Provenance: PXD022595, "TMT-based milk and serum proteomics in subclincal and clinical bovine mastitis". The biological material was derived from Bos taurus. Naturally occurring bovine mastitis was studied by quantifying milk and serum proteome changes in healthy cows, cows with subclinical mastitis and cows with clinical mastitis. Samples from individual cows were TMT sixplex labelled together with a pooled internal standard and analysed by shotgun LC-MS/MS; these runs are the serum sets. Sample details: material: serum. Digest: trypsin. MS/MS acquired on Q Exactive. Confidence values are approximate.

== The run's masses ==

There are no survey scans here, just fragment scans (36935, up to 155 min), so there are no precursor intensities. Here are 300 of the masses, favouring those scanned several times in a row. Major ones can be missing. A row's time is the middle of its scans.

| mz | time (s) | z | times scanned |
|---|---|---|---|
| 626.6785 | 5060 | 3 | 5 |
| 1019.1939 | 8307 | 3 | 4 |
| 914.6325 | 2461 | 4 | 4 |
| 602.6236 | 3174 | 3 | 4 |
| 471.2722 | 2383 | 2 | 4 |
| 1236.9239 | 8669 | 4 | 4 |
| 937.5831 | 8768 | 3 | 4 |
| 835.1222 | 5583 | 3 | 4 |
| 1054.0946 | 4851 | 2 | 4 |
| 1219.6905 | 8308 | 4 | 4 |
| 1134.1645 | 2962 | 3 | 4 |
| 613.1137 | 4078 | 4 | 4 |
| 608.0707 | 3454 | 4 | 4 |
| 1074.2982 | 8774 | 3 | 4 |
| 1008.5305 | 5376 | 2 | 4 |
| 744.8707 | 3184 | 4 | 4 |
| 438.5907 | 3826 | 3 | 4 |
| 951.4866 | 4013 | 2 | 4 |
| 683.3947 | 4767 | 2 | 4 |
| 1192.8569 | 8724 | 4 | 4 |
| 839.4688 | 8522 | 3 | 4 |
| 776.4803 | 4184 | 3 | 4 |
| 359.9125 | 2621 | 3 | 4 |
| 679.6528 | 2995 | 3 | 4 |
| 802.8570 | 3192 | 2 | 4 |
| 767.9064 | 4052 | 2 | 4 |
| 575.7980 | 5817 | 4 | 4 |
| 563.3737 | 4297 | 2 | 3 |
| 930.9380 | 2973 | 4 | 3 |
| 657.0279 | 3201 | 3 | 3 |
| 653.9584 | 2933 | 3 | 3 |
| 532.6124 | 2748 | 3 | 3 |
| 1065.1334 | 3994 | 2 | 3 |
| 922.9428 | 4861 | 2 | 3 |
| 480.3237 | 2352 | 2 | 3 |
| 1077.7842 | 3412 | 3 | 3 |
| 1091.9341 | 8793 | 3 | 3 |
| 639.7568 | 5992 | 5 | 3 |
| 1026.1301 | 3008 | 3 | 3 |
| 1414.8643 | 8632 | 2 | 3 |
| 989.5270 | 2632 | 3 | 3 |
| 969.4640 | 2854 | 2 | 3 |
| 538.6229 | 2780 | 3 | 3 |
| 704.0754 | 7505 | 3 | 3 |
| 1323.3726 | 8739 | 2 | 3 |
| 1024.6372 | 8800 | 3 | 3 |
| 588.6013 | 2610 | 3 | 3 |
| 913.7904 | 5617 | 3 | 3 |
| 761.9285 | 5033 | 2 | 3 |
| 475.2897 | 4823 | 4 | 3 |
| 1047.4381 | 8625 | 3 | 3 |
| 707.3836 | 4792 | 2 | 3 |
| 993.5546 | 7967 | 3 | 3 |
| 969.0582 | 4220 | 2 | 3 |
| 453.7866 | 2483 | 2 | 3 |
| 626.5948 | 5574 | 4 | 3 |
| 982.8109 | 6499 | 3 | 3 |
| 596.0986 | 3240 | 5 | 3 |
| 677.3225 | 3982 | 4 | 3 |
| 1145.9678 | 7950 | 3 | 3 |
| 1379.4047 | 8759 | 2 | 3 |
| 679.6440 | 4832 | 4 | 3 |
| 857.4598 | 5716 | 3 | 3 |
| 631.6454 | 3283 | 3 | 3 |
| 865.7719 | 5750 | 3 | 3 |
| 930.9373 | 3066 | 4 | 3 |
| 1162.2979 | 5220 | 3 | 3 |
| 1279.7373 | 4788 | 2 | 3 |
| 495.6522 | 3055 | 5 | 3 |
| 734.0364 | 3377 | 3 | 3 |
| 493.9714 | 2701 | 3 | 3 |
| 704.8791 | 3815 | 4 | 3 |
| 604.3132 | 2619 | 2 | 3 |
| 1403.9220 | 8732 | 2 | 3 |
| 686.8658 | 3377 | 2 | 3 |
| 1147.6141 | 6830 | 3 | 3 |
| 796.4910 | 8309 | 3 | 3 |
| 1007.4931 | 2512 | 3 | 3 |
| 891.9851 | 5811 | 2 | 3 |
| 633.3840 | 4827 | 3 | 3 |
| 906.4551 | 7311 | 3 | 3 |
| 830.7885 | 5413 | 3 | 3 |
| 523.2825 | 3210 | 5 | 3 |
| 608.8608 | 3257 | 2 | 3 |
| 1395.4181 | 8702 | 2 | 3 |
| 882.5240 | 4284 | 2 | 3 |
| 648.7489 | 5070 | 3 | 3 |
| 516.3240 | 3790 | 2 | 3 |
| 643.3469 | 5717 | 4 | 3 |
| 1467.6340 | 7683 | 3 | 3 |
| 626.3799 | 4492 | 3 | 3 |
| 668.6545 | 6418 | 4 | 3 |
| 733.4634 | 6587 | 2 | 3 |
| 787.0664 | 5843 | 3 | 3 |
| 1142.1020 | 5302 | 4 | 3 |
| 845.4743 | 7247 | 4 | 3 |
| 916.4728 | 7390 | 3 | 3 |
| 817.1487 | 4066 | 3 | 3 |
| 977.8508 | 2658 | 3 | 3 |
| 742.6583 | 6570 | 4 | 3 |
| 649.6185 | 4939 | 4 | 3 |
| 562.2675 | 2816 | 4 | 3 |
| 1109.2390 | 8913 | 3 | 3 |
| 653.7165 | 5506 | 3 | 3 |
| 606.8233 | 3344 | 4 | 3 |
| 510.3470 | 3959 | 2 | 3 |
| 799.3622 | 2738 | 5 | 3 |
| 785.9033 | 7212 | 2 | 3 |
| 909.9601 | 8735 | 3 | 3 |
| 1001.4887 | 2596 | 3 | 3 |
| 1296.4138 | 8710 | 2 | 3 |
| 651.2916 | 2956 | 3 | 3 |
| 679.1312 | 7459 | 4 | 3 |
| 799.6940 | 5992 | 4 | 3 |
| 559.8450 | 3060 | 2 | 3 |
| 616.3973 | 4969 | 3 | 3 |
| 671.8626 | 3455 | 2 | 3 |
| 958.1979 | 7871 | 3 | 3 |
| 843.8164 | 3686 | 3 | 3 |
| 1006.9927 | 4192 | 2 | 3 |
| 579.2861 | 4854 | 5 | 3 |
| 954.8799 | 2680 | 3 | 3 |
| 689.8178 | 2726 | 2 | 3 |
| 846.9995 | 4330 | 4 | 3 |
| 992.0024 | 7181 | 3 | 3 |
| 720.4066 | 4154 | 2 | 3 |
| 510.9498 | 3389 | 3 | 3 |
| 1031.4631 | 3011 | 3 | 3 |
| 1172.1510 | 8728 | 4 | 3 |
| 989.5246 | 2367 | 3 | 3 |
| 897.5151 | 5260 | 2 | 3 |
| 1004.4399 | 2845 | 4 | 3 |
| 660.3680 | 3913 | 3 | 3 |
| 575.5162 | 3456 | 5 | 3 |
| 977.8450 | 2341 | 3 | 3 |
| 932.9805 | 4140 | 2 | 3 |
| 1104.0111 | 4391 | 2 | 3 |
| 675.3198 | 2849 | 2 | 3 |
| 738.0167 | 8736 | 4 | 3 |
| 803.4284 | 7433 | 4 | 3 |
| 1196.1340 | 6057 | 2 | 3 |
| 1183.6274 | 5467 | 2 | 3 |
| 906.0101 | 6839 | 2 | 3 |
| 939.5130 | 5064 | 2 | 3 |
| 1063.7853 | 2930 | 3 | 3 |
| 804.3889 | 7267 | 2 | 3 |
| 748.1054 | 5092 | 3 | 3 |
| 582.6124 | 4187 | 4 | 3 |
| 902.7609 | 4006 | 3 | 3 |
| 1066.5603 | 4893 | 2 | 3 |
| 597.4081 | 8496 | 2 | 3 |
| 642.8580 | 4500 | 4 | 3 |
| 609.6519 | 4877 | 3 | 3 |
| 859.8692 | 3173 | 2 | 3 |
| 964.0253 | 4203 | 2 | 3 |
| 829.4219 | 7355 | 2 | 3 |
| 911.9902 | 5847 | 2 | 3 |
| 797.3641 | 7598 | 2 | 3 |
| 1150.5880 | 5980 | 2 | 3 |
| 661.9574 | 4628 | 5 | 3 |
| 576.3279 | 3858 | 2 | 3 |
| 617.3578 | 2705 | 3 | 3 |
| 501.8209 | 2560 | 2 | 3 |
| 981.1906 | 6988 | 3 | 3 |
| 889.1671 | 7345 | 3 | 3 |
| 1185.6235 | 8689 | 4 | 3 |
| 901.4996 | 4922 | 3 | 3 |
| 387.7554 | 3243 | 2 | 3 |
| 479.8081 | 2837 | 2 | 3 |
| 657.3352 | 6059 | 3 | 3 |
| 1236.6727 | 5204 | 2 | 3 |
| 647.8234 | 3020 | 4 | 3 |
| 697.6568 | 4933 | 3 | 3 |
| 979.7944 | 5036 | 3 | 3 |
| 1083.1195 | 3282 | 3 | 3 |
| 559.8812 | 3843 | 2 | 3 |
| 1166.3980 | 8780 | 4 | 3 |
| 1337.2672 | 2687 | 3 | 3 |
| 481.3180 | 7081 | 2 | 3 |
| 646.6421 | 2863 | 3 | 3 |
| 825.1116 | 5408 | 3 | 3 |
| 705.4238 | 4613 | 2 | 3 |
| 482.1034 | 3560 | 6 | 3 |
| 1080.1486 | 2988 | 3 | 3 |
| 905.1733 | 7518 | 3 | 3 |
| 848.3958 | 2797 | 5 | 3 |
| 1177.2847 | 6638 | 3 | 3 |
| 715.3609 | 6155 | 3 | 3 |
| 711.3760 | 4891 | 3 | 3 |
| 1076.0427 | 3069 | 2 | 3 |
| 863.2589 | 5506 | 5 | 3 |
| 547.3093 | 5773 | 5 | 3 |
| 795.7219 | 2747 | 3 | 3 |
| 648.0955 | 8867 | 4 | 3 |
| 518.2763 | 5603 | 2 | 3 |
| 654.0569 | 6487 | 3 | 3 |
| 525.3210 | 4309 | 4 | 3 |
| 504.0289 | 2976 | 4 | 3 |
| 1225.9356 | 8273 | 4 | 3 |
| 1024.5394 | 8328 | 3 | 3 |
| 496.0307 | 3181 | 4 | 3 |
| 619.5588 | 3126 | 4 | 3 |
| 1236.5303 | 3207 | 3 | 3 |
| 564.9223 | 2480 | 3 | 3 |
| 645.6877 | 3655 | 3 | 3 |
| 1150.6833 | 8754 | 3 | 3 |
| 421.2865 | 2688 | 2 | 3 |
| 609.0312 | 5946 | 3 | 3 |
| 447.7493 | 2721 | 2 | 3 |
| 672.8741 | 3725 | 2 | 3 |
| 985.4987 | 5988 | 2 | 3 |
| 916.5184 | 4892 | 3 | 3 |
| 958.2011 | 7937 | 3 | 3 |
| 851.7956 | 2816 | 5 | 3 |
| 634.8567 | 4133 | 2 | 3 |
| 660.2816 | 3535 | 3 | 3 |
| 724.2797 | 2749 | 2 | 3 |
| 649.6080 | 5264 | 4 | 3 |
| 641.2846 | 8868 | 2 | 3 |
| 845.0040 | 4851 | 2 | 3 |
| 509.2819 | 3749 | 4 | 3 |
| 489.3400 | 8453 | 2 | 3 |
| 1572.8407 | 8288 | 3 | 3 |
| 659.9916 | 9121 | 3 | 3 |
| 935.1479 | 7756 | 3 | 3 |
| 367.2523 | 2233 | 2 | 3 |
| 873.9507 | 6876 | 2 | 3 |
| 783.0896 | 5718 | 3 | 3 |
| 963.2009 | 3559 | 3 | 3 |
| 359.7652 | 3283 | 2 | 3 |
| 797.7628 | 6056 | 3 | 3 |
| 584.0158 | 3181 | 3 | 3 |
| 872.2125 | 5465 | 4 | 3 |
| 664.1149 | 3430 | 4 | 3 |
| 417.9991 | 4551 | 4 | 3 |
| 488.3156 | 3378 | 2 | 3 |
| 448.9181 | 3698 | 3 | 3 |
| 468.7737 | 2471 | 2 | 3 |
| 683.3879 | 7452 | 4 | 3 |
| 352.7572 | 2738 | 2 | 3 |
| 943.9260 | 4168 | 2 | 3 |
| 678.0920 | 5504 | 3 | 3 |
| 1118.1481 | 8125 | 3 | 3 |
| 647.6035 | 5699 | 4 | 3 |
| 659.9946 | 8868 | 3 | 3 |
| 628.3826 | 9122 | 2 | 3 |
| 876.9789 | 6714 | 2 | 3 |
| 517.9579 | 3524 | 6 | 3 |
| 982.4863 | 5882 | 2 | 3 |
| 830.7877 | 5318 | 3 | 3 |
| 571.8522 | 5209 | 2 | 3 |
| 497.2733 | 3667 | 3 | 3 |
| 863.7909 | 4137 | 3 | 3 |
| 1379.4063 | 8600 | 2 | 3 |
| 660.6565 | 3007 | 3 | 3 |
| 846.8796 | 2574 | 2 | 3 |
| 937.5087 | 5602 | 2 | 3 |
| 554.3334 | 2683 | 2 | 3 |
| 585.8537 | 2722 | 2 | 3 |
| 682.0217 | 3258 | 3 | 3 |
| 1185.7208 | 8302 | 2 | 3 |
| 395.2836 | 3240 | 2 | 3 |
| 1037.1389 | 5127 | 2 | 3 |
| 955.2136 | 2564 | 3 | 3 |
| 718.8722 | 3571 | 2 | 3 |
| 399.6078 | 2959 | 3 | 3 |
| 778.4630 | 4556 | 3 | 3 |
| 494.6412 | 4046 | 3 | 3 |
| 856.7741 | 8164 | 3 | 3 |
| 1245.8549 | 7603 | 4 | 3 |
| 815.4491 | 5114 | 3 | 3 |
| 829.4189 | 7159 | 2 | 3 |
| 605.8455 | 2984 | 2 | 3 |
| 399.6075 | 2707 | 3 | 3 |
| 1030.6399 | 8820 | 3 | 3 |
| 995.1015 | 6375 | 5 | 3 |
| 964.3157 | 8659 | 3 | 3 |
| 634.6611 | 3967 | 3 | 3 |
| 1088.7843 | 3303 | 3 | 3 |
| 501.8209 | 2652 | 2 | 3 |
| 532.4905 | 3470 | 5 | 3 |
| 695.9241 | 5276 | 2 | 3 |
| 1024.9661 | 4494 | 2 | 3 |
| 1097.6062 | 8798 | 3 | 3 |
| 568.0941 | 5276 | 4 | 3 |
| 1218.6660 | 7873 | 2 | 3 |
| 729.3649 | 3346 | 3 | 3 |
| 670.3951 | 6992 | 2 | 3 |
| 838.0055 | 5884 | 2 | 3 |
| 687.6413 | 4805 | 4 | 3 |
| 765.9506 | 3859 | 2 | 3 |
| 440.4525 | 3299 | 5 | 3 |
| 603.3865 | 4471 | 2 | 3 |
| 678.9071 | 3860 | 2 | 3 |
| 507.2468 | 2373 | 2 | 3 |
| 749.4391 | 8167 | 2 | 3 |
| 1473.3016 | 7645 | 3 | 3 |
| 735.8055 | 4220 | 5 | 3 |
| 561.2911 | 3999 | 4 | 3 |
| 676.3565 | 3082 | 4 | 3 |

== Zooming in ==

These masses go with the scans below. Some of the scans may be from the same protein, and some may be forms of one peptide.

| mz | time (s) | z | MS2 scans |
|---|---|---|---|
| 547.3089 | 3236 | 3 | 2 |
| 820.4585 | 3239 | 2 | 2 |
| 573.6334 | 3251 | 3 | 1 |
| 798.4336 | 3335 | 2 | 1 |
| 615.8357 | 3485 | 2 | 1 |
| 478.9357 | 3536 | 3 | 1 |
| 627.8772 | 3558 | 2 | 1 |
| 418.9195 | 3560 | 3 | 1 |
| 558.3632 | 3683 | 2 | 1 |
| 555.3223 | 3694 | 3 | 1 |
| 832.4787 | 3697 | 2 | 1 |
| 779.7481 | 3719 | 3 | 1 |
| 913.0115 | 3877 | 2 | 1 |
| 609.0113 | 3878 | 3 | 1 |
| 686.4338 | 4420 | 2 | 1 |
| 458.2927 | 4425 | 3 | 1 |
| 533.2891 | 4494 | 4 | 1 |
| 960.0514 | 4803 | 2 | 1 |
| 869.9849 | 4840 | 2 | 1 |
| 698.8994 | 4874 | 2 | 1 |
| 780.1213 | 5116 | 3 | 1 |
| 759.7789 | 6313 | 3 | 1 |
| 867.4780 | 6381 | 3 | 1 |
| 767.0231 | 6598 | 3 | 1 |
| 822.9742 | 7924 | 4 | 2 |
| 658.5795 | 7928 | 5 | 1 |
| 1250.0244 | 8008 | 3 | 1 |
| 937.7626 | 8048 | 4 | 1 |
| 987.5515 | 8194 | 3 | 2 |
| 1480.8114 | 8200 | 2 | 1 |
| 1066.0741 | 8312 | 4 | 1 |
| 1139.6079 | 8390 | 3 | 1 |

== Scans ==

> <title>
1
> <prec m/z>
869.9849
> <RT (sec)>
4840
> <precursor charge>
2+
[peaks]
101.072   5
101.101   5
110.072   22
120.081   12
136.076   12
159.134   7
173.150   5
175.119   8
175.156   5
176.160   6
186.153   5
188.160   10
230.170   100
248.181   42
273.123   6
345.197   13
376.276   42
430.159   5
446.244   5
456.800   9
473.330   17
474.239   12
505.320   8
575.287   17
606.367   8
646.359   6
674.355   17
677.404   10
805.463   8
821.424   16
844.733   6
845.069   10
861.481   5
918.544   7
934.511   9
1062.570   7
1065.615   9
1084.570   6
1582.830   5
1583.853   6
Peak labels: y1 +K[TMT6plex] = 376.28, y2 +E = 505.32, y3 +T = 606.37, y4 +A = 677.40, y5 +Q = 805.46, y6 +L = 918.54, y7 +F = 1065.62, b1 +[TMT6plex]-D = 345.20, b2 +E = 474.24, b3 +T = 575.29, b4 +V = 674.36, b5 +F = 821.42, b6 +L = 934.51, b7 +Q = 1062.57, a2 = 446.24, a4 = 646.36, precursor-NH3++ = 861.48, immonium Q = 101.07, immonium F = 120.08, whole tag = 230.17
Sequence: [TMT6plex]-DETVFLQATEK[TMT6plex] [secure, 99%]

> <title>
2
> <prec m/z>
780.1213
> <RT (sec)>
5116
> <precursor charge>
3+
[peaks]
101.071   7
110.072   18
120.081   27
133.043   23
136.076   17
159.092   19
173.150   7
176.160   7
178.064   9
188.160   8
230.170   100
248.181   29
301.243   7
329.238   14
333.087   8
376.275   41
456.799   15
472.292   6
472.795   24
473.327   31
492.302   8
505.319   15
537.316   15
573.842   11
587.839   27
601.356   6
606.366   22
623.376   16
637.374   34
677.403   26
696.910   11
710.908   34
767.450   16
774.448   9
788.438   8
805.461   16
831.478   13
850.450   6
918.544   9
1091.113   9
Relative to scan 1, this peptide measures about 599.39 Da heavier. Recurring here: that scan's y1, y2, y3, y4, y5 and y6.
Peak labels: y1 +K[TMT6plex] = 376.28, y2 +E = 505.32, y3 +T = 606.37, y4 +A = 677.40, y5 +Q = 805.46, y6 +L = 918.54, b2 +[TMT6plex]-LE = 472.29, b4++ +K[TMT6plex]D = 472.80, b5++ +E = 537.32, b6++ +T = 587.84, b7++ +V = 637.37, b8++ +F = 710.91, b9++ +L = 767.45, b10++ +Q = 831.48, y5-NH3 = 788.44, y8-H2O++ = 573.84, precursor-NH3+++ = 774.45, immonium Q = 101.07, immonium F = 120.08, whole tag = 230.17
Sequence: [TMT6plex]-LEK[TMT6plex]DETVFLQATEK[TMT6plex] [secure, 99%]

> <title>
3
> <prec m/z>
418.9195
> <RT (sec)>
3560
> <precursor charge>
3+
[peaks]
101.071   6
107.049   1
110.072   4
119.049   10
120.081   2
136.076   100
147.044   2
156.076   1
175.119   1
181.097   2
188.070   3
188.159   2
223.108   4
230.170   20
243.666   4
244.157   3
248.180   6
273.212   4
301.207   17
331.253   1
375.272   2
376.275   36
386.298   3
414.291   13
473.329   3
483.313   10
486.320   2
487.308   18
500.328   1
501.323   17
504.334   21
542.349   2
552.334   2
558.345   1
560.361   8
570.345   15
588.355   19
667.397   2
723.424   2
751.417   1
Peak labels: y1 +K[TMT6plex] = 376.28, y2 +Q = 504.33, y3 +Y = 667.40, b1 +[TMT6plex]-A = 301.21, b2 +L = 414.29, b3 +S = 501.32, b4 +S = 588.36, b5 +Y = 751.42, y2-H2O = 486.32, y2-NH3 = 487.31, y2-NH3++ = 244.16, b3-H2O = 483.31, b4-H2O = 570.35, a1 = 273.21, a2 = 386.30, a3 = 473.33, a4 = 560.36, a5 = 723.42, immonium Q = 101.07, immonium Y = 136.08, whole tag = 230.17
Sequence: [TMT6plex]-ALSSYQK[TMT6plex] [secure, 99%]

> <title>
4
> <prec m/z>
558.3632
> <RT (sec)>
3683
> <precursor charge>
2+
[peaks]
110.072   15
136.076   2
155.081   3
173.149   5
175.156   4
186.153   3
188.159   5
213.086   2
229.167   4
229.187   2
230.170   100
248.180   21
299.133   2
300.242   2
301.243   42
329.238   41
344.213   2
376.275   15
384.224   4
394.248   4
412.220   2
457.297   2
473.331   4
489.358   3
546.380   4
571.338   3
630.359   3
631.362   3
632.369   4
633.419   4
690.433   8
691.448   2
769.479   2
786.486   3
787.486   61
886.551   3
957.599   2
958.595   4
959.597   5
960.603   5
Peak labels: y1 +K[TMT6plex] = 376.28, y2 +I = 489.36, y3 +G = 546.38, y4 +S = 633.42, y5 +G = 690.43, y6 +P = 787.49, y6++ = 394.25, b1 +[TMT6plex]-V = 329.24, y6-H2O = 769.48, a1 = 301.24, int. PG = 155.08, int. PGSG = 299.13, int. PGSGI = 412.22, whole tag = 230.17
Sequence: [TMT6plex]-VPGSGIK[TMT6plex] [favoured, 75%]

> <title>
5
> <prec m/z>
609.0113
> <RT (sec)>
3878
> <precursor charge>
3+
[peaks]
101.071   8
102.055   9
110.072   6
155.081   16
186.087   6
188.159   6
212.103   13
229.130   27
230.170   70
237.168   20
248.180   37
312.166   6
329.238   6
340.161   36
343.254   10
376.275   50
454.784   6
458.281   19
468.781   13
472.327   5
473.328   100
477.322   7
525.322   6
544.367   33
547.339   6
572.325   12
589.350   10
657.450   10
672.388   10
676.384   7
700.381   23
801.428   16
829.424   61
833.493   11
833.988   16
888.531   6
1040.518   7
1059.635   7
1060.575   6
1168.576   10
Peak labels: y1 +K[TMT6plex] = 376.28, y2 +P = 473.33, y2++ = 237.17, y3 +A = 544.37, y4 +I = 657.45, b1 +[TMT6plex]-L = 343.25, b2 +D = 458.28, b3 +N = 572.33, b4 +Q = 700.38, b5 +E = 829.42, b8 +PGG = 1040.52, b9 +Q = 1168.58, a4 = 672.39, a5 = 801.43, int. PG = 155.08, int. GQ = 186.09, int. PGG = 212.10, int. PGGQ = 340.16, immonium Q = 101.07, immonium E = 102.06, whole tag = 230.17
Sequence: [TMT6plex]-LDNQEPGGQIAPK[TMT6plex] [secure, 99%]

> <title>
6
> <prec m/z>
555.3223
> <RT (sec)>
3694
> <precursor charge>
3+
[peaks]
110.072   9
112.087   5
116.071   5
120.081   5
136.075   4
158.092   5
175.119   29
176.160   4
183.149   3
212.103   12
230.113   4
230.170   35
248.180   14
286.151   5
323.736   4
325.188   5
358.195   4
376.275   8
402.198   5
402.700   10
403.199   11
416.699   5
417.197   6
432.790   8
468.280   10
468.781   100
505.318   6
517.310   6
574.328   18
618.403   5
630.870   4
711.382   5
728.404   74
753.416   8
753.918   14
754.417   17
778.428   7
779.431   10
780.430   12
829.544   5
Peak labels: y1 +R = 175.12, y4 +LTQ = 517.31, y6 +PN = 728.40, b4++ = 468.78, b6++ +PN = 574.33, b7++ +L = 630.87, y1-NH3 = 158.09, y2-NH3 = 286.15, y6-NH3 = 711.38, int. PN = 212.10, int. TQ = 230.11, int. PNL = 325.19, immonium R-NH3 = 112.09, immonium F = 120.08, whole tag = 230.17
Sequence: [TMT6plex]-SK[TMT6plex]FDPNLTQR [probable, 90%]

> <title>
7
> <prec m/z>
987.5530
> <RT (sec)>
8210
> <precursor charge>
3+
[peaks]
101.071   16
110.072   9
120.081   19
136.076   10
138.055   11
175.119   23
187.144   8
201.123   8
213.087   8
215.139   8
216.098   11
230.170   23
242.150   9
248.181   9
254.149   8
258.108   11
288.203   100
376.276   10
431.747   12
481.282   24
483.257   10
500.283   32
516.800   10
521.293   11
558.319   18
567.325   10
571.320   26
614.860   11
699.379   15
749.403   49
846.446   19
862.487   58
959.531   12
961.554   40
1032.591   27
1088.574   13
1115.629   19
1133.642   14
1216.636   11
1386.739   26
Peak labels: y1 +R = 175.12, y2 +L = 288.20, y4 +PD = 500.28, y5 +A = 571.32, y6 +Q = 699.38, y7 +F = 846.45, y8 +L = 959.53, y9 +E = 1088.57, y10 +Q = 1216.64, y12 +GL = 1386.74, b2 +[TMT6plex]-YQ = 521.29, b4 +LD = 749.40, b5 +L = 862.49, b6 +V = 961.55, b7 +A = 1032.59, b8 +T = 1133.64, y4-NH3 = 483.26, b8-H2O = 1115.63, int. TL-CO = 187.14, int. LS = 201.12, int. PD = 213.09, int. TL = 215.14, int. SQ = 216.10, int. QL = 242.15, int. QE = 258.11, immonium Q = 101.07, immonium F = 120.08, immonium Y = 136.08, whole tag = 230.17
Sequence: [TMT6plex]-YQLDLVATLSQLGLQELFQAPDLR [probable, 90%]

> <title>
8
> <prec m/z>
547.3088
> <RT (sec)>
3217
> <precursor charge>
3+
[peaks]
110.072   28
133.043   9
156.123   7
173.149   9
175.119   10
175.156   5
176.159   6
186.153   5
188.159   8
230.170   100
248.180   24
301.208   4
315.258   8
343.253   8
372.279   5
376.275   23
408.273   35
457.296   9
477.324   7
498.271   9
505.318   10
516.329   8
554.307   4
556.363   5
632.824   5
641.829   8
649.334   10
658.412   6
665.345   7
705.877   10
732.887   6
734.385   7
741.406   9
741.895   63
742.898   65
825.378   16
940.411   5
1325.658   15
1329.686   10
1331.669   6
Peak labels: y1 +K[TMT6plex] = 376.28, y2 +E = 505.32, y3 +C[Carbamidomethyl] = 665.35, y4 +C[Carbamidomethyl] = 825.38, y5 +D = 940.41, y6++ +K[TMT6plex] = 649.33, b1 +[TMT6plex]-I = 343.25, b3++ +K[TMT6plex]D = 408.27, b6++ +C[Carbamidomethyl]C[Carbamidomethyl]E = 632.82, a1 = 315.26, immonium C(cam) = 133.04, whole tag = 230.17
Sequence: [TMT6plex]-IK[TMT6plex]DC[Carbamidomethyl]C[Carbamidomethyl]EK[TMT6plex] [secure, 99%]

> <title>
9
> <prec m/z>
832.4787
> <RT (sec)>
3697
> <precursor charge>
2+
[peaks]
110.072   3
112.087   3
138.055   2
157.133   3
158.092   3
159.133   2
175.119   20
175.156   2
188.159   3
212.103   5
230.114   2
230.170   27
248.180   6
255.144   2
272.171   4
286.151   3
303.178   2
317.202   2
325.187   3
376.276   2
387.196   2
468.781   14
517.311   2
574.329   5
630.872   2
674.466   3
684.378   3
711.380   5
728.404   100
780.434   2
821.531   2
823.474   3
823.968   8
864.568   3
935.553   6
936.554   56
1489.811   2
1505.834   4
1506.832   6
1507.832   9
Same neutral mass as scan 6, in a different charge state and at about the same time. Recurring here: scan 6's b6++, b7++, y1, y4 and y6.
Peak labels: y1 +R = 175.12, y2 +Q = 303.18, y4 +LT = 517.31, y6 +PN = 728.40, b1 +[TMT6plex]-S = 317.20, b2 +K[TMT6plex] = 674.47, b3 +F = 821.53, b4 +D = 936.55, b6++ +PN = 574.33, b7++ +L = 630.87, y1-NH3 = 158.09, y2-NH3 = 286.15, y3-NH3 = 387.20, y6-NH3 = 711.38, precursor-H2O++ = 823.47, precursor-NH3++ = 823.97, int. PN = 212.10, int. TQ = 230.11, int. PNL = 325.19, immonium R-NH3 = 112.09, whole tag = 230.17
Sequence: [TMT6plex]-SK[TMT6plex]FDPNLTQR [secure, 99%]

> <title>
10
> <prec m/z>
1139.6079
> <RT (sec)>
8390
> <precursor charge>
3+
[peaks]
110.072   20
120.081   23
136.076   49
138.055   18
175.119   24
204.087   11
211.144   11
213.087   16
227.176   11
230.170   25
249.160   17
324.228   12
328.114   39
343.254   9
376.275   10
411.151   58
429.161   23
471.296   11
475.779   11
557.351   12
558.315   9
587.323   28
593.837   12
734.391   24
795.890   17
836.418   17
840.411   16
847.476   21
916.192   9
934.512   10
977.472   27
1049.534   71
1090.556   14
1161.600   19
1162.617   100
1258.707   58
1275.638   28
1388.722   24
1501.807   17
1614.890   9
Peak labels: y1 +R = 175.12, y6 = 840.41, y7 +H = 977.47, y8 +I = 1090.56, y9 +A = 1161.60, y10 +N = 1275.64, y11 +L = 1388.72, y12 +L = 1501.81, y13 +L = 1614.89, b1 +[TMT6plex]-I = 343.25, b3 +ED = 587.32, b4 +F = 734.39, b5 +L = 847.48, b6 +S = 934.51, b7 +D = 1049.53, b8 +L = 1162.62, int. LP = 211.14, int. PD = 213.09, int. LL = 227.18, int. PDD = 328.11, int. PDDT = 429.16, immonium H = 110.07, immonium F = 120.08, whole tag = 230.17
Sequence: [TMT6plex]-IEDFLSDLPDDTVLLLLNAIHFQGFWR [secure, 99%]

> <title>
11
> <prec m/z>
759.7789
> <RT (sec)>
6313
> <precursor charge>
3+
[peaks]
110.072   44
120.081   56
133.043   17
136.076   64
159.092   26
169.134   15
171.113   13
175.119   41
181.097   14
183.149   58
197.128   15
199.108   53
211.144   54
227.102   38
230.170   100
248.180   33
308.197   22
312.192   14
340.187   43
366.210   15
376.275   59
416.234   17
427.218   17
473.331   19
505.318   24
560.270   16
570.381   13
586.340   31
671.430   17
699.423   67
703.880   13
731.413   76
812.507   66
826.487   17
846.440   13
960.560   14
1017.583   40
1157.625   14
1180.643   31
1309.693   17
Peak labels: y1 +K[TMT6plex] = 376.28, y2 +E = 505.32, y4 +PE = 731.41, y4++ = 366.21, y5 +D = 846.44, y8 +PTL = 1157.63, b2 +[TMT6plex]-AD = 416.23, b4 +IG = 586.34, b5 +L = 699.42, b6 +L = 812.51, a5 = 671.43, int. LPP = 308.20, int. LPT = 312.19, int. PTLD = 427.22, whole tag = 230.17
Sequence: [TMT6plex]-ADIGLLPPLPTLDPEEK[TMT6plex] with an M+1 precursor [secure, 99%]

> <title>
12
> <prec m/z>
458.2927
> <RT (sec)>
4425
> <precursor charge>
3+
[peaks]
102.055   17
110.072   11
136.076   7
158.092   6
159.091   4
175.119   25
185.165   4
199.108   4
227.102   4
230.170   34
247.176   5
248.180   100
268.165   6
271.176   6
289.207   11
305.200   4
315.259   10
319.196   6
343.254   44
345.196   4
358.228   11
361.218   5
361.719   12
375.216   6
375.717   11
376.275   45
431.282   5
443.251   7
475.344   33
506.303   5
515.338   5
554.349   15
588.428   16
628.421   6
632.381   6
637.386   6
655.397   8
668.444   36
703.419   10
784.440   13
Peak labels: y1 +K[TMT6plex] = 376.28, y2 +V = 475.34, y3 +L = 588.43, b1 +[TMT6plex]-L = 343.25, b3 +PN = 554.35, b4 +T = 655.40, b5 +E = 784.44, y7-H2O++ = 506.30, b4-H2O = 637.39, a1 = 315.26, int. TELV = 443.25, immonium E = 102.06, whole tag = 230.17
Sequence: [TMT6plex]-LPNTELVK[TMT6plex] with an M+1 precursor [secure, 99%]

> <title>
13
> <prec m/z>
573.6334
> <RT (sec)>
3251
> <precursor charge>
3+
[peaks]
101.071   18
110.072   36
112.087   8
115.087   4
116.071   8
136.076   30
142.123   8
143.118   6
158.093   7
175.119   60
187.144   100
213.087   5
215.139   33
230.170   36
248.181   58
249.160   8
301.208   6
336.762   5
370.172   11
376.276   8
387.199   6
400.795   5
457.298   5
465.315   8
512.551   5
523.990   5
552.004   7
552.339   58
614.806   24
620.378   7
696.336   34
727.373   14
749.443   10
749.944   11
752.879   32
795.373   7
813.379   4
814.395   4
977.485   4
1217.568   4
Peak labels: y1 +R = 175.12, y3 +PD = 387.20, y7 = 727.37, y12++ = 614.81, y13++ +Y = 696.34, y14++ +I = 752.88, b2 +TI = 215.14, y1-NH3 = 158.09, y3-NH3 = 370.17, a2 = 187.14, int. PD = 213.09, immonium R-NH3 = 112.09, immonium Y = 136.08
Sequence: TIIYGSSNRPSGVPDR [probable, 90%]

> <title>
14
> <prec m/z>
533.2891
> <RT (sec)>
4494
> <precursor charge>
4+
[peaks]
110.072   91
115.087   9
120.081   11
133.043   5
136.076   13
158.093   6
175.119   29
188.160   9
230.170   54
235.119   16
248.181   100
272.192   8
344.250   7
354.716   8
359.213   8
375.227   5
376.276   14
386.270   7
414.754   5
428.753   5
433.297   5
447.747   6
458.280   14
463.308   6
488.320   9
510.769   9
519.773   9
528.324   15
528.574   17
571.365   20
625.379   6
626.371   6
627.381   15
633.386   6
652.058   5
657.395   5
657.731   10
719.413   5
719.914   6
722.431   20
Peak labels: y1 +R = 175.12, y4 +LLS = 488.32, y5 +H = 625.38, y6 +P = 722.43, b1 +[TMT6plex]-E = 359.21, b2 +V = 458.28, b3 +L = 571.37, b4++ +H = 354.72, b6++ +AD = 447.75, b8++ +SG = 519.77, y1-NH3 = 158.09, b8-H2O++ = 510.77, immonium H = 110.07, immonium C(cam) = 133.04, whole tag = 230.17
Sequence: [TMT6plex]-EVLHADSGPC[Carbamidomethyl]LPHLLSR [secure, 99%]

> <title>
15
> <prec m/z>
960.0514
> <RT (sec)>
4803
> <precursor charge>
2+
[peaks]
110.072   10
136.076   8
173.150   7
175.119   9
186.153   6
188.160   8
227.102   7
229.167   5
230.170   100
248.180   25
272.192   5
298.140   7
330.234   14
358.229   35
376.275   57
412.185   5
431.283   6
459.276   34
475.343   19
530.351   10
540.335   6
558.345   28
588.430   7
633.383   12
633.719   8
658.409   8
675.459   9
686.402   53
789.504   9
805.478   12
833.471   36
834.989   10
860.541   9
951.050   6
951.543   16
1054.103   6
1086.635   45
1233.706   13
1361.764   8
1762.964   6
Peak labels: y1 +K[TMT6plex] = 376.28, y2 +V = 475.34, y3 +L = 588.43, y4 +S = 675.46, y5 +N = 789.50, y6 +A = 860.54, y8 +PE = 1086.64, y9 +F = 1233.71, y10 +Q = 1361.76, b1 +[TMT6plex]-Q = 358.23, b2 +T = 459.28, b3 +V = 558.35, b4 +Q = 686.40, b5 +F = 833.47, b3-H2O = 540.34, a1 = 330.23, a2 = 431.28, a3 = 530.35, a4 = 658.41, a5 = 805.48, precursor-H2O++ = 951.05, precursor-NH3++ = 951.54, int. PE = 227.10, int. PEA = 298.14, int. PEAN = 412.19, whole tag = 230.17
Sequence: [TMT6plex]-QTVQFPEANSLVK[TMT6plex] [secure, 99%]

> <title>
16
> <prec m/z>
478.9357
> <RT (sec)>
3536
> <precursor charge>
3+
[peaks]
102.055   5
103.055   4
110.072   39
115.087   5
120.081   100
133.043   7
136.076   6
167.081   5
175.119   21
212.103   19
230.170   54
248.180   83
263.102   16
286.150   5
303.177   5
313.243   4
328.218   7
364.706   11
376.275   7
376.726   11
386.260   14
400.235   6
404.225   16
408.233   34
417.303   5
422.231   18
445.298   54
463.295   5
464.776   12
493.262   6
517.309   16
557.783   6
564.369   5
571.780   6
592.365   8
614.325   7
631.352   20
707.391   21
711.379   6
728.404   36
Compared with scan 9, this peptide measures about 229.16 Da lighter. Recurring here: that scan's y1, y2, y4 and y6. Shifted by that mass: that scan's b2 to 445.30, b3 to 592.37, b4 to 707.39.
Peak labels: y1 +R = 175.12, y2 +Q = 303.18, y3 +T = 404.23, y4 +L = 517.31, y5 +N = 631.35, y6 +P = 728.40, y6++ = 364.71, b2 +SK[TMT6plex] = 445.30, b3 +F = 592.37, b4 +D = 707.39, y2-NH3 = 286.15, y5-NH3 = 614.33, y6-NH3 = 711.38, a2 = 417.30, a3 = 564.37, int. PN = 212.10, int. FD = 263.10, immonium F = 120.08, whole tag = 230.17
Sequence: SK[TMT6plex]FDPNLTQR [secure, 99%]

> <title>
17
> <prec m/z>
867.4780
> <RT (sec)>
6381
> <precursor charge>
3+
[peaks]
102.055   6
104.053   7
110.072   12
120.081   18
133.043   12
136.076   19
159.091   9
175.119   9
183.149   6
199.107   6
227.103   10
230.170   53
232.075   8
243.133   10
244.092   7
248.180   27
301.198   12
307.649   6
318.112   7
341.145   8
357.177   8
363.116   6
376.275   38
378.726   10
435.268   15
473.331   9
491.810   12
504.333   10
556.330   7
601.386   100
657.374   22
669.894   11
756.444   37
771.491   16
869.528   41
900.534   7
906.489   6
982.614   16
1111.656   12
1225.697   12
Peak labels: y1 +K[TMT6plex] = 376.28, y2 +Q = 504.33, y3 +P = 601.39, y3++ = 301.20, y5 +GL = 771.49, y6 +E = 900.53, b4 = 657.37, b5 +V = 756.44, b6 +L = 869.53, b7 +L = 982.61, b8 +E = 1111.66, b9 +N = 1225.70, int. C[Carbamidomethyl]A = 232.08, int. LE = 243.13, int. NE = 244.09, int. MEG = 318.11, int. LEN = 357.18, int. C[Carbamidomethyl]AM = 363.12, immonium E = 102.06, immonium M = 104.05, immonium C(cam) = 133.04, whole tag = 230.17
Sequence: [TMT6plex]-LANEVLLENIC[Carbamidomethyl]AMEGLPQK[TMT6plex] [secure, 99%]

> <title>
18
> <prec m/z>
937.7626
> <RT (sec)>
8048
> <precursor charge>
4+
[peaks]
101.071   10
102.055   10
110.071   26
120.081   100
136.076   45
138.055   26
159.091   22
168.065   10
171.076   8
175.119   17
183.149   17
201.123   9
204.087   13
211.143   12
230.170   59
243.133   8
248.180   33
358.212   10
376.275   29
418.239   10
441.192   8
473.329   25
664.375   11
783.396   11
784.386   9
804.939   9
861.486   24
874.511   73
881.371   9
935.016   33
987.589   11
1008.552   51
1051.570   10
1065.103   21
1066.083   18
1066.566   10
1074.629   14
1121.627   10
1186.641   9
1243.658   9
Peak labels: y1 +R = 175.12, y4 +GSV = 418.24, y6 +FV = 664.38, y8 +PL = 874.51, y9 +L = 987.59, y10 +S = 1074.63, b12++ = 804.94, b13++ +L = 861.49, b14++ +F = 935.02, b15++ +F = 1008.55, b16++ +I = 1065.10, b17++ +L = 1121.63, b19++ +ED = 1243.66, int. LP-CO = 183.15, int. SL = 201.12, int. LP = 211.14, int. LE = 243.13, int. PFL = 358.21, immonium E = 102.06, immonium F = 120.08, whole tag = 230.17
Sequence: [TMT6plex]-MSLSSFIVNRPFLFFILEDSTSLPLFVGSVR [probable, 90%]

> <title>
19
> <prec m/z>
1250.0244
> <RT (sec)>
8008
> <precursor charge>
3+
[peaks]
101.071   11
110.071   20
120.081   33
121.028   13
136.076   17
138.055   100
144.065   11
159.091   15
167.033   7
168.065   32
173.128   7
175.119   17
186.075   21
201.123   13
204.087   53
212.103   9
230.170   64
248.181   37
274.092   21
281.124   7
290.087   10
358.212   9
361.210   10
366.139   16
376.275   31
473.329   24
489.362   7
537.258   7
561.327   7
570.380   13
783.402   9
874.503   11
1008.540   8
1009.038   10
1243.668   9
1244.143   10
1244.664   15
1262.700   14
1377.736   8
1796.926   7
The same neutral mass as scan 18, in a different charge state. Shared peaks include that scan's b15++, b19++, y1 and y8.
Peak labels: y1 +R = 175.12, y8 = 874.50, y12 = 1262.70, y13 +D = 1377.74, b1 +[TMT6plex]-M = 361.21, b3 +SL = 561.33, b15++ = 1008.54, b19++ = 1243.67, immonium F = 120.08, whole tag = 230.17, b15++ isotope = 1009.04
Sequence: [TMT6plex]-MSLSSFIVNRPFLFFILEDSTSLPLFVGSVR [uncertain, 60%]

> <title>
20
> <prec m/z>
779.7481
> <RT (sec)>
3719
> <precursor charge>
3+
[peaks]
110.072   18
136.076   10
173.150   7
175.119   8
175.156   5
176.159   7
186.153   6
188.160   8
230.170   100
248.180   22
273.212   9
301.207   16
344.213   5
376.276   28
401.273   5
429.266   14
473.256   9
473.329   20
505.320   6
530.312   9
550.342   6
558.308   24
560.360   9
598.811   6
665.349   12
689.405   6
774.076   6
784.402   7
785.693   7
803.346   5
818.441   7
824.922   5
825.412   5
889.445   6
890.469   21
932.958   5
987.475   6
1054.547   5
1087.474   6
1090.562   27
Peak labels: y1 +K[TMT6plex] = 376.28, y2 +P = 473.33, y3 +S = 560.36, y4 +E = 689.41, y5 +E = 818.44, y11++ = 890.47, b1 +[TMT6plex]-A = 301.21, b2 +Q = 429.27, b3 +E = 558.31, b5 +PE = 784.40, b10++ = 824.92, b11++ +E = 889.45, b12++ +S = 932.96, a1 = 273.21, a2 = 401.27, a3 = 530.31, precursor-NH3+++ = 774.08, whole tag = 230.17
Sequence: [TMT6plex]-AQEPEAC[Carbamidomethyl]FK[TMT6plex]EESPK[TMT6plex] [secure, 99%]

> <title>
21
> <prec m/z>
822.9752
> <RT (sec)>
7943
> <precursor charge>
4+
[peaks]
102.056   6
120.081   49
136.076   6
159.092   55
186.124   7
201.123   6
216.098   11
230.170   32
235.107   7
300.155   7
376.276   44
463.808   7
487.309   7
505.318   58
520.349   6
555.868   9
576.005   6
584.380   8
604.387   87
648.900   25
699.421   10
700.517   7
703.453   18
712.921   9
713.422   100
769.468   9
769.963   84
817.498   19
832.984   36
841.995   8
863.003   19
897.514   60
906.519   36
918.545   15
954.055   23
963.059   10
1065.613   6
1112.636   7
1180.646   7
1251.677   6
Peak labels: y1 +K[TMT6plex] = 376.28, y2 +E = 505.32, y3 +V = 604.39, y4 +V = 703.45, y5 +N = 817.50, y6 +T = 918.55, y7 +F = 1065.61, y8 +D = 1180.65, y9 +A = 1251.68, b2 +[TMT6plex]-LK[TMT6plex] = 700.52, b4++ +PE = 463.81, b5++ +L = 520.35, b6++ +A = 555.87, b7++ +G = 584.38, b8++ +E = 648.90, b9++ +E = 713.42, b10++ +L = 769.96, b11++ +W = 863.00, b12++ +S = 906.52, b13++ +L = 963.06, b16++ +LAD = 1112.64, y2-H2O = 487.31, b12-H2O++ = 897.51, b13-H2O++ = 954.06, int. SL = 201.12, int. TN = 216.10, int. LAD = 300.16, immonium E = 102.06, immonium F = 120.08, immonium W = 159.09, whole tag = 230.17
Sequence: [TMT6plex]-LK[TMT6plex]PELAGEELWSLLADFTNVVEK[TMT6plex] [secure, 99%]

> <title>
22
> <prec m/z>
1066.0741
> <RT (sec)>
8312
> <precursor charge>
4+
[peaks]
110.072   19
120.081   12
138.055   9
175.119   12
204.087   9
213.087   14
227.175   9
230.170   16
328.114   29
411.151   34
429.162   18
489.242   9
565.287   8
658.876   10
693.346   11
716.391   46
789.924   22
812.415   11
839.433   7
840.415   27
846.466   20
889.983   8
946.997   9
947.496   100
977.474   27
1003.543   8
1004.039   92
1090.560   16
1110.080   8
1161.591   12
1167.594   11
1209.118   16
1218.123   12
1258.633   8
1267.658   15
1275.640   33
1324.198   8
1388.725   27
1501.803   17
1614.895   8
Compared with scan 10, the neutral mass is about 844.47 Da heavier. Recurring here: scan 10's y6, y7, y8, y9, y10, y11, y12 and y13.
Peak labels: y1 +R = 175.12, y4 +GFW = 565.29, y5 +Q = 693.35, y6 +F = 840.42, y7 +H = 977.47, y7++ = 489.24, y8 +I = 1090.56, y9 +A = 1161.59, y10 +N = 1275.64, y11 +L = 1388.73, y12 +L = 1501.80, y13 +L = 1614.90, b8++ = 658.88, b9++ +D = 716.39, b10++ +F = 789.92, b11++ +L = 846.47, b12++ +S = 889.98, b13++ +D = 947.50, b14++ +L = 1004.04, b16++ +PD = 1110.08, b17++ +D = 1167.59, b18++ +T = 1218.12, b19++ +V = 1267.66, b20++ +L = 1324.20, b18-H2O++ = 1209.12, int. PD = 213.09, int. LL = 227.18, int. PDD = 328.11, int. PDDT = 429.16, immonium H = 110.07, immonium F = 120.08, whole tag = 230.17
Sequence: [TMT6plex]-EATEGK[TMT6plex]IEDFLSDLPDDTVLLLLNAIHFQGFWR [secure, 99%]

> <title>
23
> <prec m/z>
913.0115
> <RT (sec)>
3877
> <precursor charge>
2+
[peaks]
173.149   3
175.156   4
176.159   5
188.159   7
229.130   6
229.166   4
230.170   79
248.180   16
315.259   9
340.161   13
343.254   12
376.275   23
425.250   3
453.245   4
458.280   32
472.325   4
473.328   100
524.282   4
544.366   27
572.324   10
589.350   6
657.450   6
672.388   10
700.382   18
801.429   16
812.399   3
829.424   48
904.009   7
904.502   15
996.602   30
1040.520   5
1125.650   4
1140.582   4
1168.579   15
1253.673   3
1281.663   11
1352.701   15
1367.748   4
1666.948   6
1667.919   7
The same neutral mass as scan 5, at another charge and at about the same time. The peaks in common include scan 5's b4, b5, b8, b9, y1, y2, y3 and y4.
Peak labels: y1 +K[TMT6plex] = 376.28, y2 +P = 473.33, y3 +A = 544.37, y4 +I = 657.45, y8 = 996.60, y9 +E = 1125.65, y11 +NQ = 1367.75, b1 +[TMT6plex]-L = 343.25, b2 +D = 458.28, b3 +N = 572.32, b4 +Q = 700.38, b5 +E = 829.42, b8 +PGG = 1040.52, b9 +Q = 1168.58, b10 +I = 1281.66, b11 +A = 1352.70, b5-NH3 = 812.40, a1 = 315.26, a4 = 672.39, a5 = 801.43, a9 = 1140.58, a10 = 1253.67, precursor-H2O++ = 904.01, precursor-NH3++ = 904.50, int. PGGQ = 340.16, int. PGGQI = 453.25, int. PGGQIA = 524.28, whole tag = 230.17
Sequence: [TMT6plex]-LDNQEPGGQIAPK[TMT6plex] [secure, 99%]

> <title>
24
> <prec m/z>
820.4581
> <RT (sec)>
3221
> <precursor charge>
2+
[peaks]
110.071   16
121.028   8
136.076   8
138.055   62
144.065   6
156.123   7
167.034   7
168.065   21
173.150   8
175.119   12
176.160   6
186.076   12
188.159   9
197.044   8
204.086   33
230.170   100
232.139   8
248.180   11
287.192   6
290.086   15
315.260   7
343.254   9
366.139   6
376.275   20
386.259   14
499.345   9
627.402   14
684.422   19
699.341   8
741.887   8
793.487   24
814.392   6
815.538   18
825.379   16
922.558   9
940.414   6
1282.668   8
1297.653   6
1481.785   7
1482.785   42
Same neutral mass as scan 8, in a different charge state and at about the same time. Shared peaks include scan 8's b1, y1 and y4.
Peak labels: y1 +K[TMT6plex] = 376.28, y4 +C[Carbamidomethyl]C[Carbamidomethyl]E = 825.38, y6 +K[TMT6plex]D = 1297.65, b1 +[TMT6plex]-I = 343.25, b3 +K[TMT6plex]D = 815.54, a1 = 315.26, whole tag = 230.17
Sequence: [TMT6plex]-IK[TMT6plex]DC[Carbamidomethyl]C[Carbamidomethyl]EK[TMT6plex] [probable, 90%]

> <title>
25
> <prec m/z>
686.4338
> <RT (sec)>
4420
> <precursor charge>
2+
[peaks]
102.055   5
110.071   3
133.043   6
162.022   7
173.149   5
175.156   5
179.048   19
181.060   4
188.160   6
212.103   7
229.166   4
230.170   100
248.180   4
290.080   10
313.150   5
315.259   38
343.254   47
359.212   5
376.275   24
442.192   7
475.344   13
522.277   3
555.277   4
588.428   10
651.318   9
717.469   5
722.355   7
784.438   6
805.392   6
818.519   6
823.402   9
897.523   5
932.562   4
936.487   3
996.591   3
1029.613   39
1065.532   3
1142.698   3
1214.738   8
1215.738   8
Peak labels: y1 +K[TMT6plex] = 376.28, y2 +V = 475.34, y3 +L = 588.43, y4 +E = 717.47, y5 +T = 818.52, y6 +N = 932.56, y7 +P = 1029.61, b1 +[TMT6plex]-L = 343.25, b5 = 784.44, b6 +L = 897.52, b7 +V = 996.59, a1 = 315.26, int. PN = 212.10, int. PNT = 313.15, int. PNTE = 442.19, int. PNTEL = 555.28, immonium E = 102.06, whole tag = 230.17
Sequence: [TMT6plex]-LPNTELVK[TMT6plex] [secure, 99%]

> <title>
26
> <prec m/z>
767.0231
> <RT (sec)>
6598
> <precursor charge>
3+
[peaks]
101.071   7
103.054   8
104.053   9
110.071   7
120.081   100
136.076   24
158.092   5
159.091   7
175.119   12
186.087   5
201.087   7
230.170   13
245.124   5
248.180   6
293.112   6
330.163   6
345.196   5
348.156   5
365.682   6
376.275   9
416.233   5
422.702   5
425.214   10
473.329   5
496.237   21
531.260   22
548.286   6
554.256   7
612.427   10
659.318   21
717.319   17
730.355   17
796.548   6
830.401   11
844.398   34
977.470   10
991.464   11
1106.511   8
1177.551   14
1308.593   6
Peak labels: y1 +R = 175.12, y3 +YS = 425.21, y4 +E = 554.26, y5 +Y = 717.32, y6 +L = 830.40, y7 +F = 977.47, y8 +E = 1106.51, y9 +A = 1177.55, y10 +M = 1308.59, b1 +[TMT6plex]-D = 345.20, b2 +A = 416.23, b3 +D = 531.26, b4 +Q = 659.32, b5 +A = 730.36, b6 +N = 844.40, b7 +F = 991.46, y1-NH3 = 158.09, y2-NH3 = 245.12, int. AN = 186.09, int. AE = 201.09, int. YE = 293.11, int. AEF = 348.16, immonium Q = 101.07, immonium M = 104.05, immonium F = 120.08, immonium Y = 136.08, whole tag = 230.17
Sequence: [TMT6plex]-DADQANFMAEFLYEYSR [secure, 99%]

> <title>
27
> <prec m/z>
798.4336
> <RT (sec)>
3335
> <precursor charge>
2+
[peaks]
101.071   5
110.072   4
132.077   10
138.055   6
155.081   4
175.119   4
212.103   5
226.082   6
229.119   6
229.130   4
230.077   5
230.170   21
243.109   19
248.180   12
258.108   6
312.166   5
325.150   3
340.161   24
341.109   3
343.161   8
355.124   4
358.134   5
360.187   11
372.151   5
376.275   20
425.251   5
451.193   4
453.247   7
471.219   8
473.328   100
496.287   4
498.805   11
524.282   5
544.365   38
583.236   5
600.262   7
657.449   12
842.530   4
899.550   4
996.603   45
Relative to scan 23, the neutral mass is about 229.16 Da lighter. Shared peaks include scan 23's y1, y2, y3, y4 and y8. Shifted by that mass: scan 23's b2 to 229.12, b3 to 343.16, b4 to 471.22, b5 to 600.26.
Peak labels: y1 +K[TMT6plex] = 376.28, y2 +P = 473.33, y3 +A = 544.37, y4 +I = 657.45, y6 +GQ = 842.53, y7 +G = 899.55, y8 +P = 996.60, y8++ = 498.81, b2 +LD = 229.12, b3 +N = 343.16, b4 +Q = 471.22, b5 +E = 600.26, b3-H2O = 325.15, b5-NH3 = 583.24, int. PG = 155.08, int. PGG = 212.10, int. DN = 230.08, int. NQ = 243.11, int. QE = 258.11, int. PGGQ = 340.16, int. DNQ = 358.13, int. NQE = 372.15, int. PGGQI = 453.25, int. PGGQIA = 524.28, immonium Q = 101.07, whole tag = 230.17
Sequence: LDNQEPGGQIAPK[TMT6plex] [secure, 99%]

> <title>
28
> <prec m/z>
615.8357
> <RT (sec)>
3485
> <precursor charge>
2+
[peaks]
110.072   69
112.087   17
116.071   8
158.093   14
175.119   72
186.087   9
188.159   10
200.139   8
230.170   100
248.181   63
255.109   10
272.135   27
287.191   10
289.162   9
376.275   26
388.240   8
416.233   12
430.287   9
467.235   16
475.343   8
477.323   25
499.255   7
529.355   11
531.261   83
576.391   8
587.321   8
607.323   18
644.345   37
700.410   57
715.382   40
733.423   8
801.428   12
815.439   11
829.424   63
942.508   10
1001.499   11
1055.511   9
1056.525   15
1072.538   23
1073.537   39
Peak labels: y1 +R = 175.12, y2 +N = 289.16, y5 +ANI = 587.32, y6 +L = 700.41, y7 +D = 815.44, b1 +[TMT6plex]-G = 287.19, b2 +E = 416.23, b3 +D = 531.26, b4 +L = 644.35, b5 +A = 715.38, b6 +N = 829.42, b7 +I = 942.51, y1-NH3 = 158.09, y2-NH3 = 272.14, a2 = 388.24, a6 = 801.43, precursor-NH3++ = 607.32, int. AN = 186.09, immonium R-NH3 = 112.09, whole tag = 230.17
Sequence: [TMT6plex]-GEDLANINR [secure, 99%]

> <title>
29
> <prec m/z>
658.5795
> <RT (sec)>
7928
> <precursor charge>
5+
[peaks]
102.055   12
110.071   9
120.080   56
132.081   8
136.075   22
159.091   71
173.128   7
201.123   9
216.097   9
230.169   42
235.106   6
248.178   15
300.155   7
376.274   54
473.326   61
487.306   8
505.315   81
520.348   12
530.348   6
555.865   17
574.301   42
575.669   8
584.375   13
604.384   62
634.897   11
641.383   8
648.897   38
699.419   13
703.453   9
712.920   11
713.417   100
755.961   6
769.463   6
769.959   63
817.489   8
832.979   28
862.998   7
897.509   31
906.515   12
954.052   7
The same neutral mass as scan 21, at another charge and at about the same time. The peaks in common include that scan's b10++, b11++, b12++, y1, y2, y3, y4 and y5.
Peak labels: y1 +K[TMT6plex] = 376.27, y2 +E = 505.32, y3 +V = 604.38, y4 +V = 703.45, y5 +N = 817.49, b5++ = 520.35, b6++ +A = 555.87, b7++ +G = 584.38, b8++ +E = 648.90, b9++ +E = 713.42, b10++ +L = 769.96, b11++ +W = 863.00, b12++ +S = 906.52, y2-H2O = 487.31, b12-H2O++ = 897.51, b13-H2O++ = 954.05, int. SL-CO = 173.13, int. SL = 201.12, int. TN = 216.10, int. LAD = 300.16, immonium E = 102.06, immonium F = 120.08, immonium W = 159.09, whole tag = 230.17
Sequence: [TMT6plex]-LK[TMT6plex]PELAGEELWSLLADFTNVVEK[TMT6plex] [secure, 99%]

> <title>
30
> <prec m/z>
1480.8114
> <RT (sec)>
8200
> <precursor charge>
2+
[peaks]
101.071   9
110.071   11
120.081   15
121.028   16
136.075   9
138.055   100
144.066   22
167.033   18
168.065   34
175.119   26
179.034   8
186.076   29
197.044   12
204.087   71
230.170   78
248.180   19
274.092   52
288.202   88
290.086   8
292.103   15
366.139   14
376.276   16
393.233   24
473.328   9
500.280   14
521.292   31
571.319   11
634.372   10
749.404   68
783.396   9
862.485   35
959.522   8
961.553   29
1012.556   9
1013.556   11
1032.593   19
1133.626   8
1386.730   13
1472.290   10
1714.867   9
The same neutral mass as scan 7, in a different charge state and at about the same time. Shared peaks include that scan's b7, b8, y1, y2, y4, y5, y8 and y12.
Peak labels: y1 +R = 175.12, y2 +L = 288.20, y4 +PD = 500.28, y5 +A = 571.32, y8 +LFQ = 959.52, y12 = 1386.73, b1 +[TMT6plex]-Y = 393.23, b2 +Q = 521.29, b3 +L = 634.37, b4 +D = 749.40, b5 +L = 862.49, b6 +V = 961.55, b7 +A = 1032.59, b8 +T = 1133.63, precursor-NH3++ = 1472.29, immonium Q = 101.07, immonium F = 120.08, immonium Y = 136.08, whole tag = 230.17
Sequence: [TMT6plex]-YQLDLVATLSQLGLQELFQAPDLR [secure, 99%]

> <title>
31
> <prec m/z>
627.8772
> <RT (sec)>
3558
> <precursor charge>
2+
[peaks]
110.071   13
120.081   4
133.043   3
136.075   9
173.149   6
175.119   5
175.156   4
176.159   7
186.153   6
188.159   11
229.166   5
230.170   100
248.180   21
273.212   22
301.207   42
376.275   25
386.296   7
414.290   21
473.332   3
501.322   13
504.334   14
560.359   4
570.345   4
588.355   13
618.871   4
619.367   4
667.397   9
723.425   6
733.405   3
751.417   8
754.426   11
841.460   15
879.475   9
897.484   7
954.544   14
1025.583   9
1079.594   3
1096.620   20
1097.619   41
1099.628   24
Same neutral mass as scan 3, in a different charge state and at about the same time. Shared peaks include scan 3's b1, b2, b3, b4, b5, y1, y2 and y3.
Peak labels: y1 +K[TMT6plex] = 376.28, y2 +Q = 504.33, y3 +Y = 667.40, y4 +S = 754.43, y5 +S = 841.46, y6 +L = 954.54, b1 +[TMT6plex]-A = 301.21, b2 +L = 414.29, b3 +S = 501.32, b4 +S = 588.36, b5 +Y = 751.42, b6 +Q = 879.48, b4-H2O = 570.35, b5-H2O = 733.41, a1 = 273.21, a2 = 386.30, a3 = 473.33, a4 = 560.36, a5 = 723.43, precursor-H2O++ = 618.87, precursor-NH3++ = 619.37, immonium Y = 136.08, whole tag = 230.17
Sequence: [TMT6plex]-ALSSYQK[TMT6plex] [secure, 99%]

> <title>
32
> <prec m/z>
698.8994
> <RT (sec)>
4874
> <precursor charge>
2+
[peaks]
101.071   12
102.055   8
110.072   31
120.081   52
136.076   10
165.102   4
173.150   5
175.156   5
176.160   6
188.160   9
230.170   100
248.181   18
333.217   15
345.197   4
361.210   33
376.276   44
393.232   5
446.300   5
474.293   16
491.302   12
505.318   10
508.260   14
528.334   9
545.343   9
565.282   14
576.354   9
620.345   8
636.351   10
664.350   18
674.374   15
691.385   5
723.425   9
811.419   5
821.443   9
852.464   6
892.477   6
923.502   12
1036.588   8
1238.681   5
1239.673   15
Peak labels: y1 +K[TMT6plex] = 376.28, y2 +E = 505.32, y3 +A = 576.35, y4 +F = 723.43, y5 +E = 852.46, y6 +A = 923.50, y7 +I = 1036.59, b1 +[TMT6plex]-M = 361.21, b2 +I = 474.29, b4 +AE = 674.37, b5 +F = 821.44, b6 +A = 892.48, a1 = 333.22, a2 = 446.30, immonium E = 102.06, immonium F = 120.08, whole tag = 230.17
Sequence: [TMT6plex]-MIAEFAEK[TMT6plex] [secure, 99%]

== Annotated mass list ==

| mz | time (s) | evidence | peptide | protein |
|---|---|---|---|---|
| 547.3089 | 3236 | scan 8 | [TMT6plex]-IK[TMT6plex]DC[Carbamidomethyl]C[Carbamidomethyl]EK[TMT6plex] | AFM |
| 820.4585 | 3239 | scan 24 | [TMT6plex]-IK[TMT6plex]DC[Carbamidomethyl]C[Carbamidomethyl]EK[TMT6plex] | AFM |
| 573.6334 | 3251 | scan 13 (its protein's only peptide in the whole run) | TIIYGSSNRPSGVPDR | Ig lamda chain variable region (A0A6B9SBM1) (rests on one peptide) |
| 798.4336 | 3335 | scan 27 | LDNQEPGGQIAPK[TMT6plex] | SERPINF2 |
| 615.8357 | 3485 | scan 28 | [TMT6plex]-GEDLANINR | SERPINF2 |
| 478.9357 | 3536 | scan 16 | SK[TMT6plex]FDPNLTQR | SERPINF2 |
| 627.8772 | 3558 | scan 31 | [TMT6plex]-ALSSYQK[TMT6plex] | AFM |
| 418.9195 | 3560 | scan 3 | [TMT6plex]-ALSSYQK[TMT6plex] | AFM |
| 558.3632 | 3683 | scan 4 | [TMT6plex]-VPGSGIK[TMT6plex] (uncertain) | - |
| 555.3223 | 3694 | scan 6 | [TMT6plex]-SK[TMT6plex]FDPNLTQR | SERPINF2 |
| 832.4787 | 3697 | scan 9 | [TMT6plex]-SK[TMT6plex]FDPNLTQR | SERPINF2 |
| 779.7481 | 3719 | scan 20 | [TMT6plex]-AQEPEAC[Carbamidomethyl]FK[TMT6plex]EESPK[TMT6plex] | AFM |
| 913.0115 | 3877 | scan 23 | [TMT6plex]-LDNQEPGGQIAPK[TMT6plex] | SERPINF2 |
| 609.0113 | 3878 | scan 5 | [TMT6plex]-LDNQEPGGQIAPK[TMT6plex] | SERPINF2 |
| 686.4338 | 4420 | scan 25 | [TMT6plex]-LPNTELVK[TMT6plex] | ApoN |
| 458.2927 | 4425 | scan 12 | [TMT6plex]-LPNTELVK[TMT6plex] with an M+1 precursor | ApoN |
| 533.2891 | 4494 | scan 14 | [TMT6plex]-EVLHADSGPC[Carbamidomethyl]LPHLLSR | SERPINF2 |
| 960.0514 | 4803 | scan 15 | [TMT6plex]-QTVQFPEANSLVK[TMT6plex] | C1QB |
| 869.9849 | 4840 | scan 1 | [TMT6plex]-DETVFLQATEK[TMT6plex] | C1QB |
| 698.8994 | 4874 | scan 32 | [TMT6plex]-MIAEFAEK[TMT6plex] | ApoN |
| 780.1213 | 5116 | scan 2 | [TMT6plex]-LEK[TMT6plex]DETVFLQATEK[TMT6plex] | C1QB |
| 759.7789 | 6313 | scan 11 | [TMT6plex]-ADIGLLPPLPTLDPEEK[TMT6plex] with an M+1 precursor | AFM |
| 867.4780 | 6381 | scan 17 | [TMT6plex]-LANEVLLENIC[Carbamidomethyl]AMEGLPQK[TMT6plex] | AFM |
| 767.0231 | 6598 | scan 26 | [TMT6plex]-DADQANFMAEFLYEYSR | AFM |
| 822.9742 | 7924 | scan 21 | [TMT6plex]-LK[TMT6plex]PELAGEELWSLLADFTNVVEK[TMT6plex] | AFM |
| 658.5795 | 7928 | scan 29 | [TMT6plex]-LK[TMT6plex]PELAGEELWSLLADFTNVVEK[TMT6plex] | AFM |
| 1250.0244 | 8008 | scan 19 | [TMT6plex]-MSLSSFIVNRPFLFFILEDSTSLPLFVGSVR (uncertain) | SERPINF2, if the peptide is right |
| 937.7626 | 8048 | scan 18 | [TMT6plex]-MSLSSFIVNRPFLFFILEDSTSLPLFVGSVR | SERPINF2 |
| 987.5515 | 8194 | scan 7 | [TMT6plex]-YQLDLVATLSQLGLQELFQAPDLR | SERPINF2 |
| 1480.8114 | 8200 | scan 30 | [TMT6plex]-YQLDLVATLSQLGLQELFQAPDLR | SERPINF2 |
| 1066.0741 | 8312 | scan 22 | [TMT6plex]-EATEGK[TMT6plex]IEDFLSDLPDDTVLLLLNAIHFQGFWR | SERPINF2 |
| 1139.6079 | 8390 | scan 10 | [TMT6plex]-IEDFLSDLPDDTVLLLLNAIHFQGFWR | SERPINF2 |

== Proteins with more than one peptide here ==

- Scans 1, 2 and 15: 3 peptides of Complement C1q B chain (C1QB, A0AAA9TM63). These scans cover residues 125-137 and 209-222 of its 246 residues.
- Scans 3, 8, 11, 17, 20, 21, 24, 26, 29 and 31: 7 peptides of Afamin (AFM, G3MYZ3). These scans cover residues 89-107, 131-147, 215-221, 299-305, 344-360, 557-579 and 583-596 of its 604 residues.
- Scans 5, 6, 7, 9, 10, 14, 16, 18, 22, 23, 27, 28 and 30: 8 peptides of Alpha-2-antiplasmin (SERPINF2, P28800). These scans cover residues 53-65, 135-151, 199-207, 211-253, 344-367 and 405-435 of its 492 residues. Scan 19 may belong here too.
- Scans 12, 25 and 32: 2 peptides of Ovarian and testicular apolipoprotein N (ApoN, Q68RU0). These scans cover residues 172-187 of its 259 residues.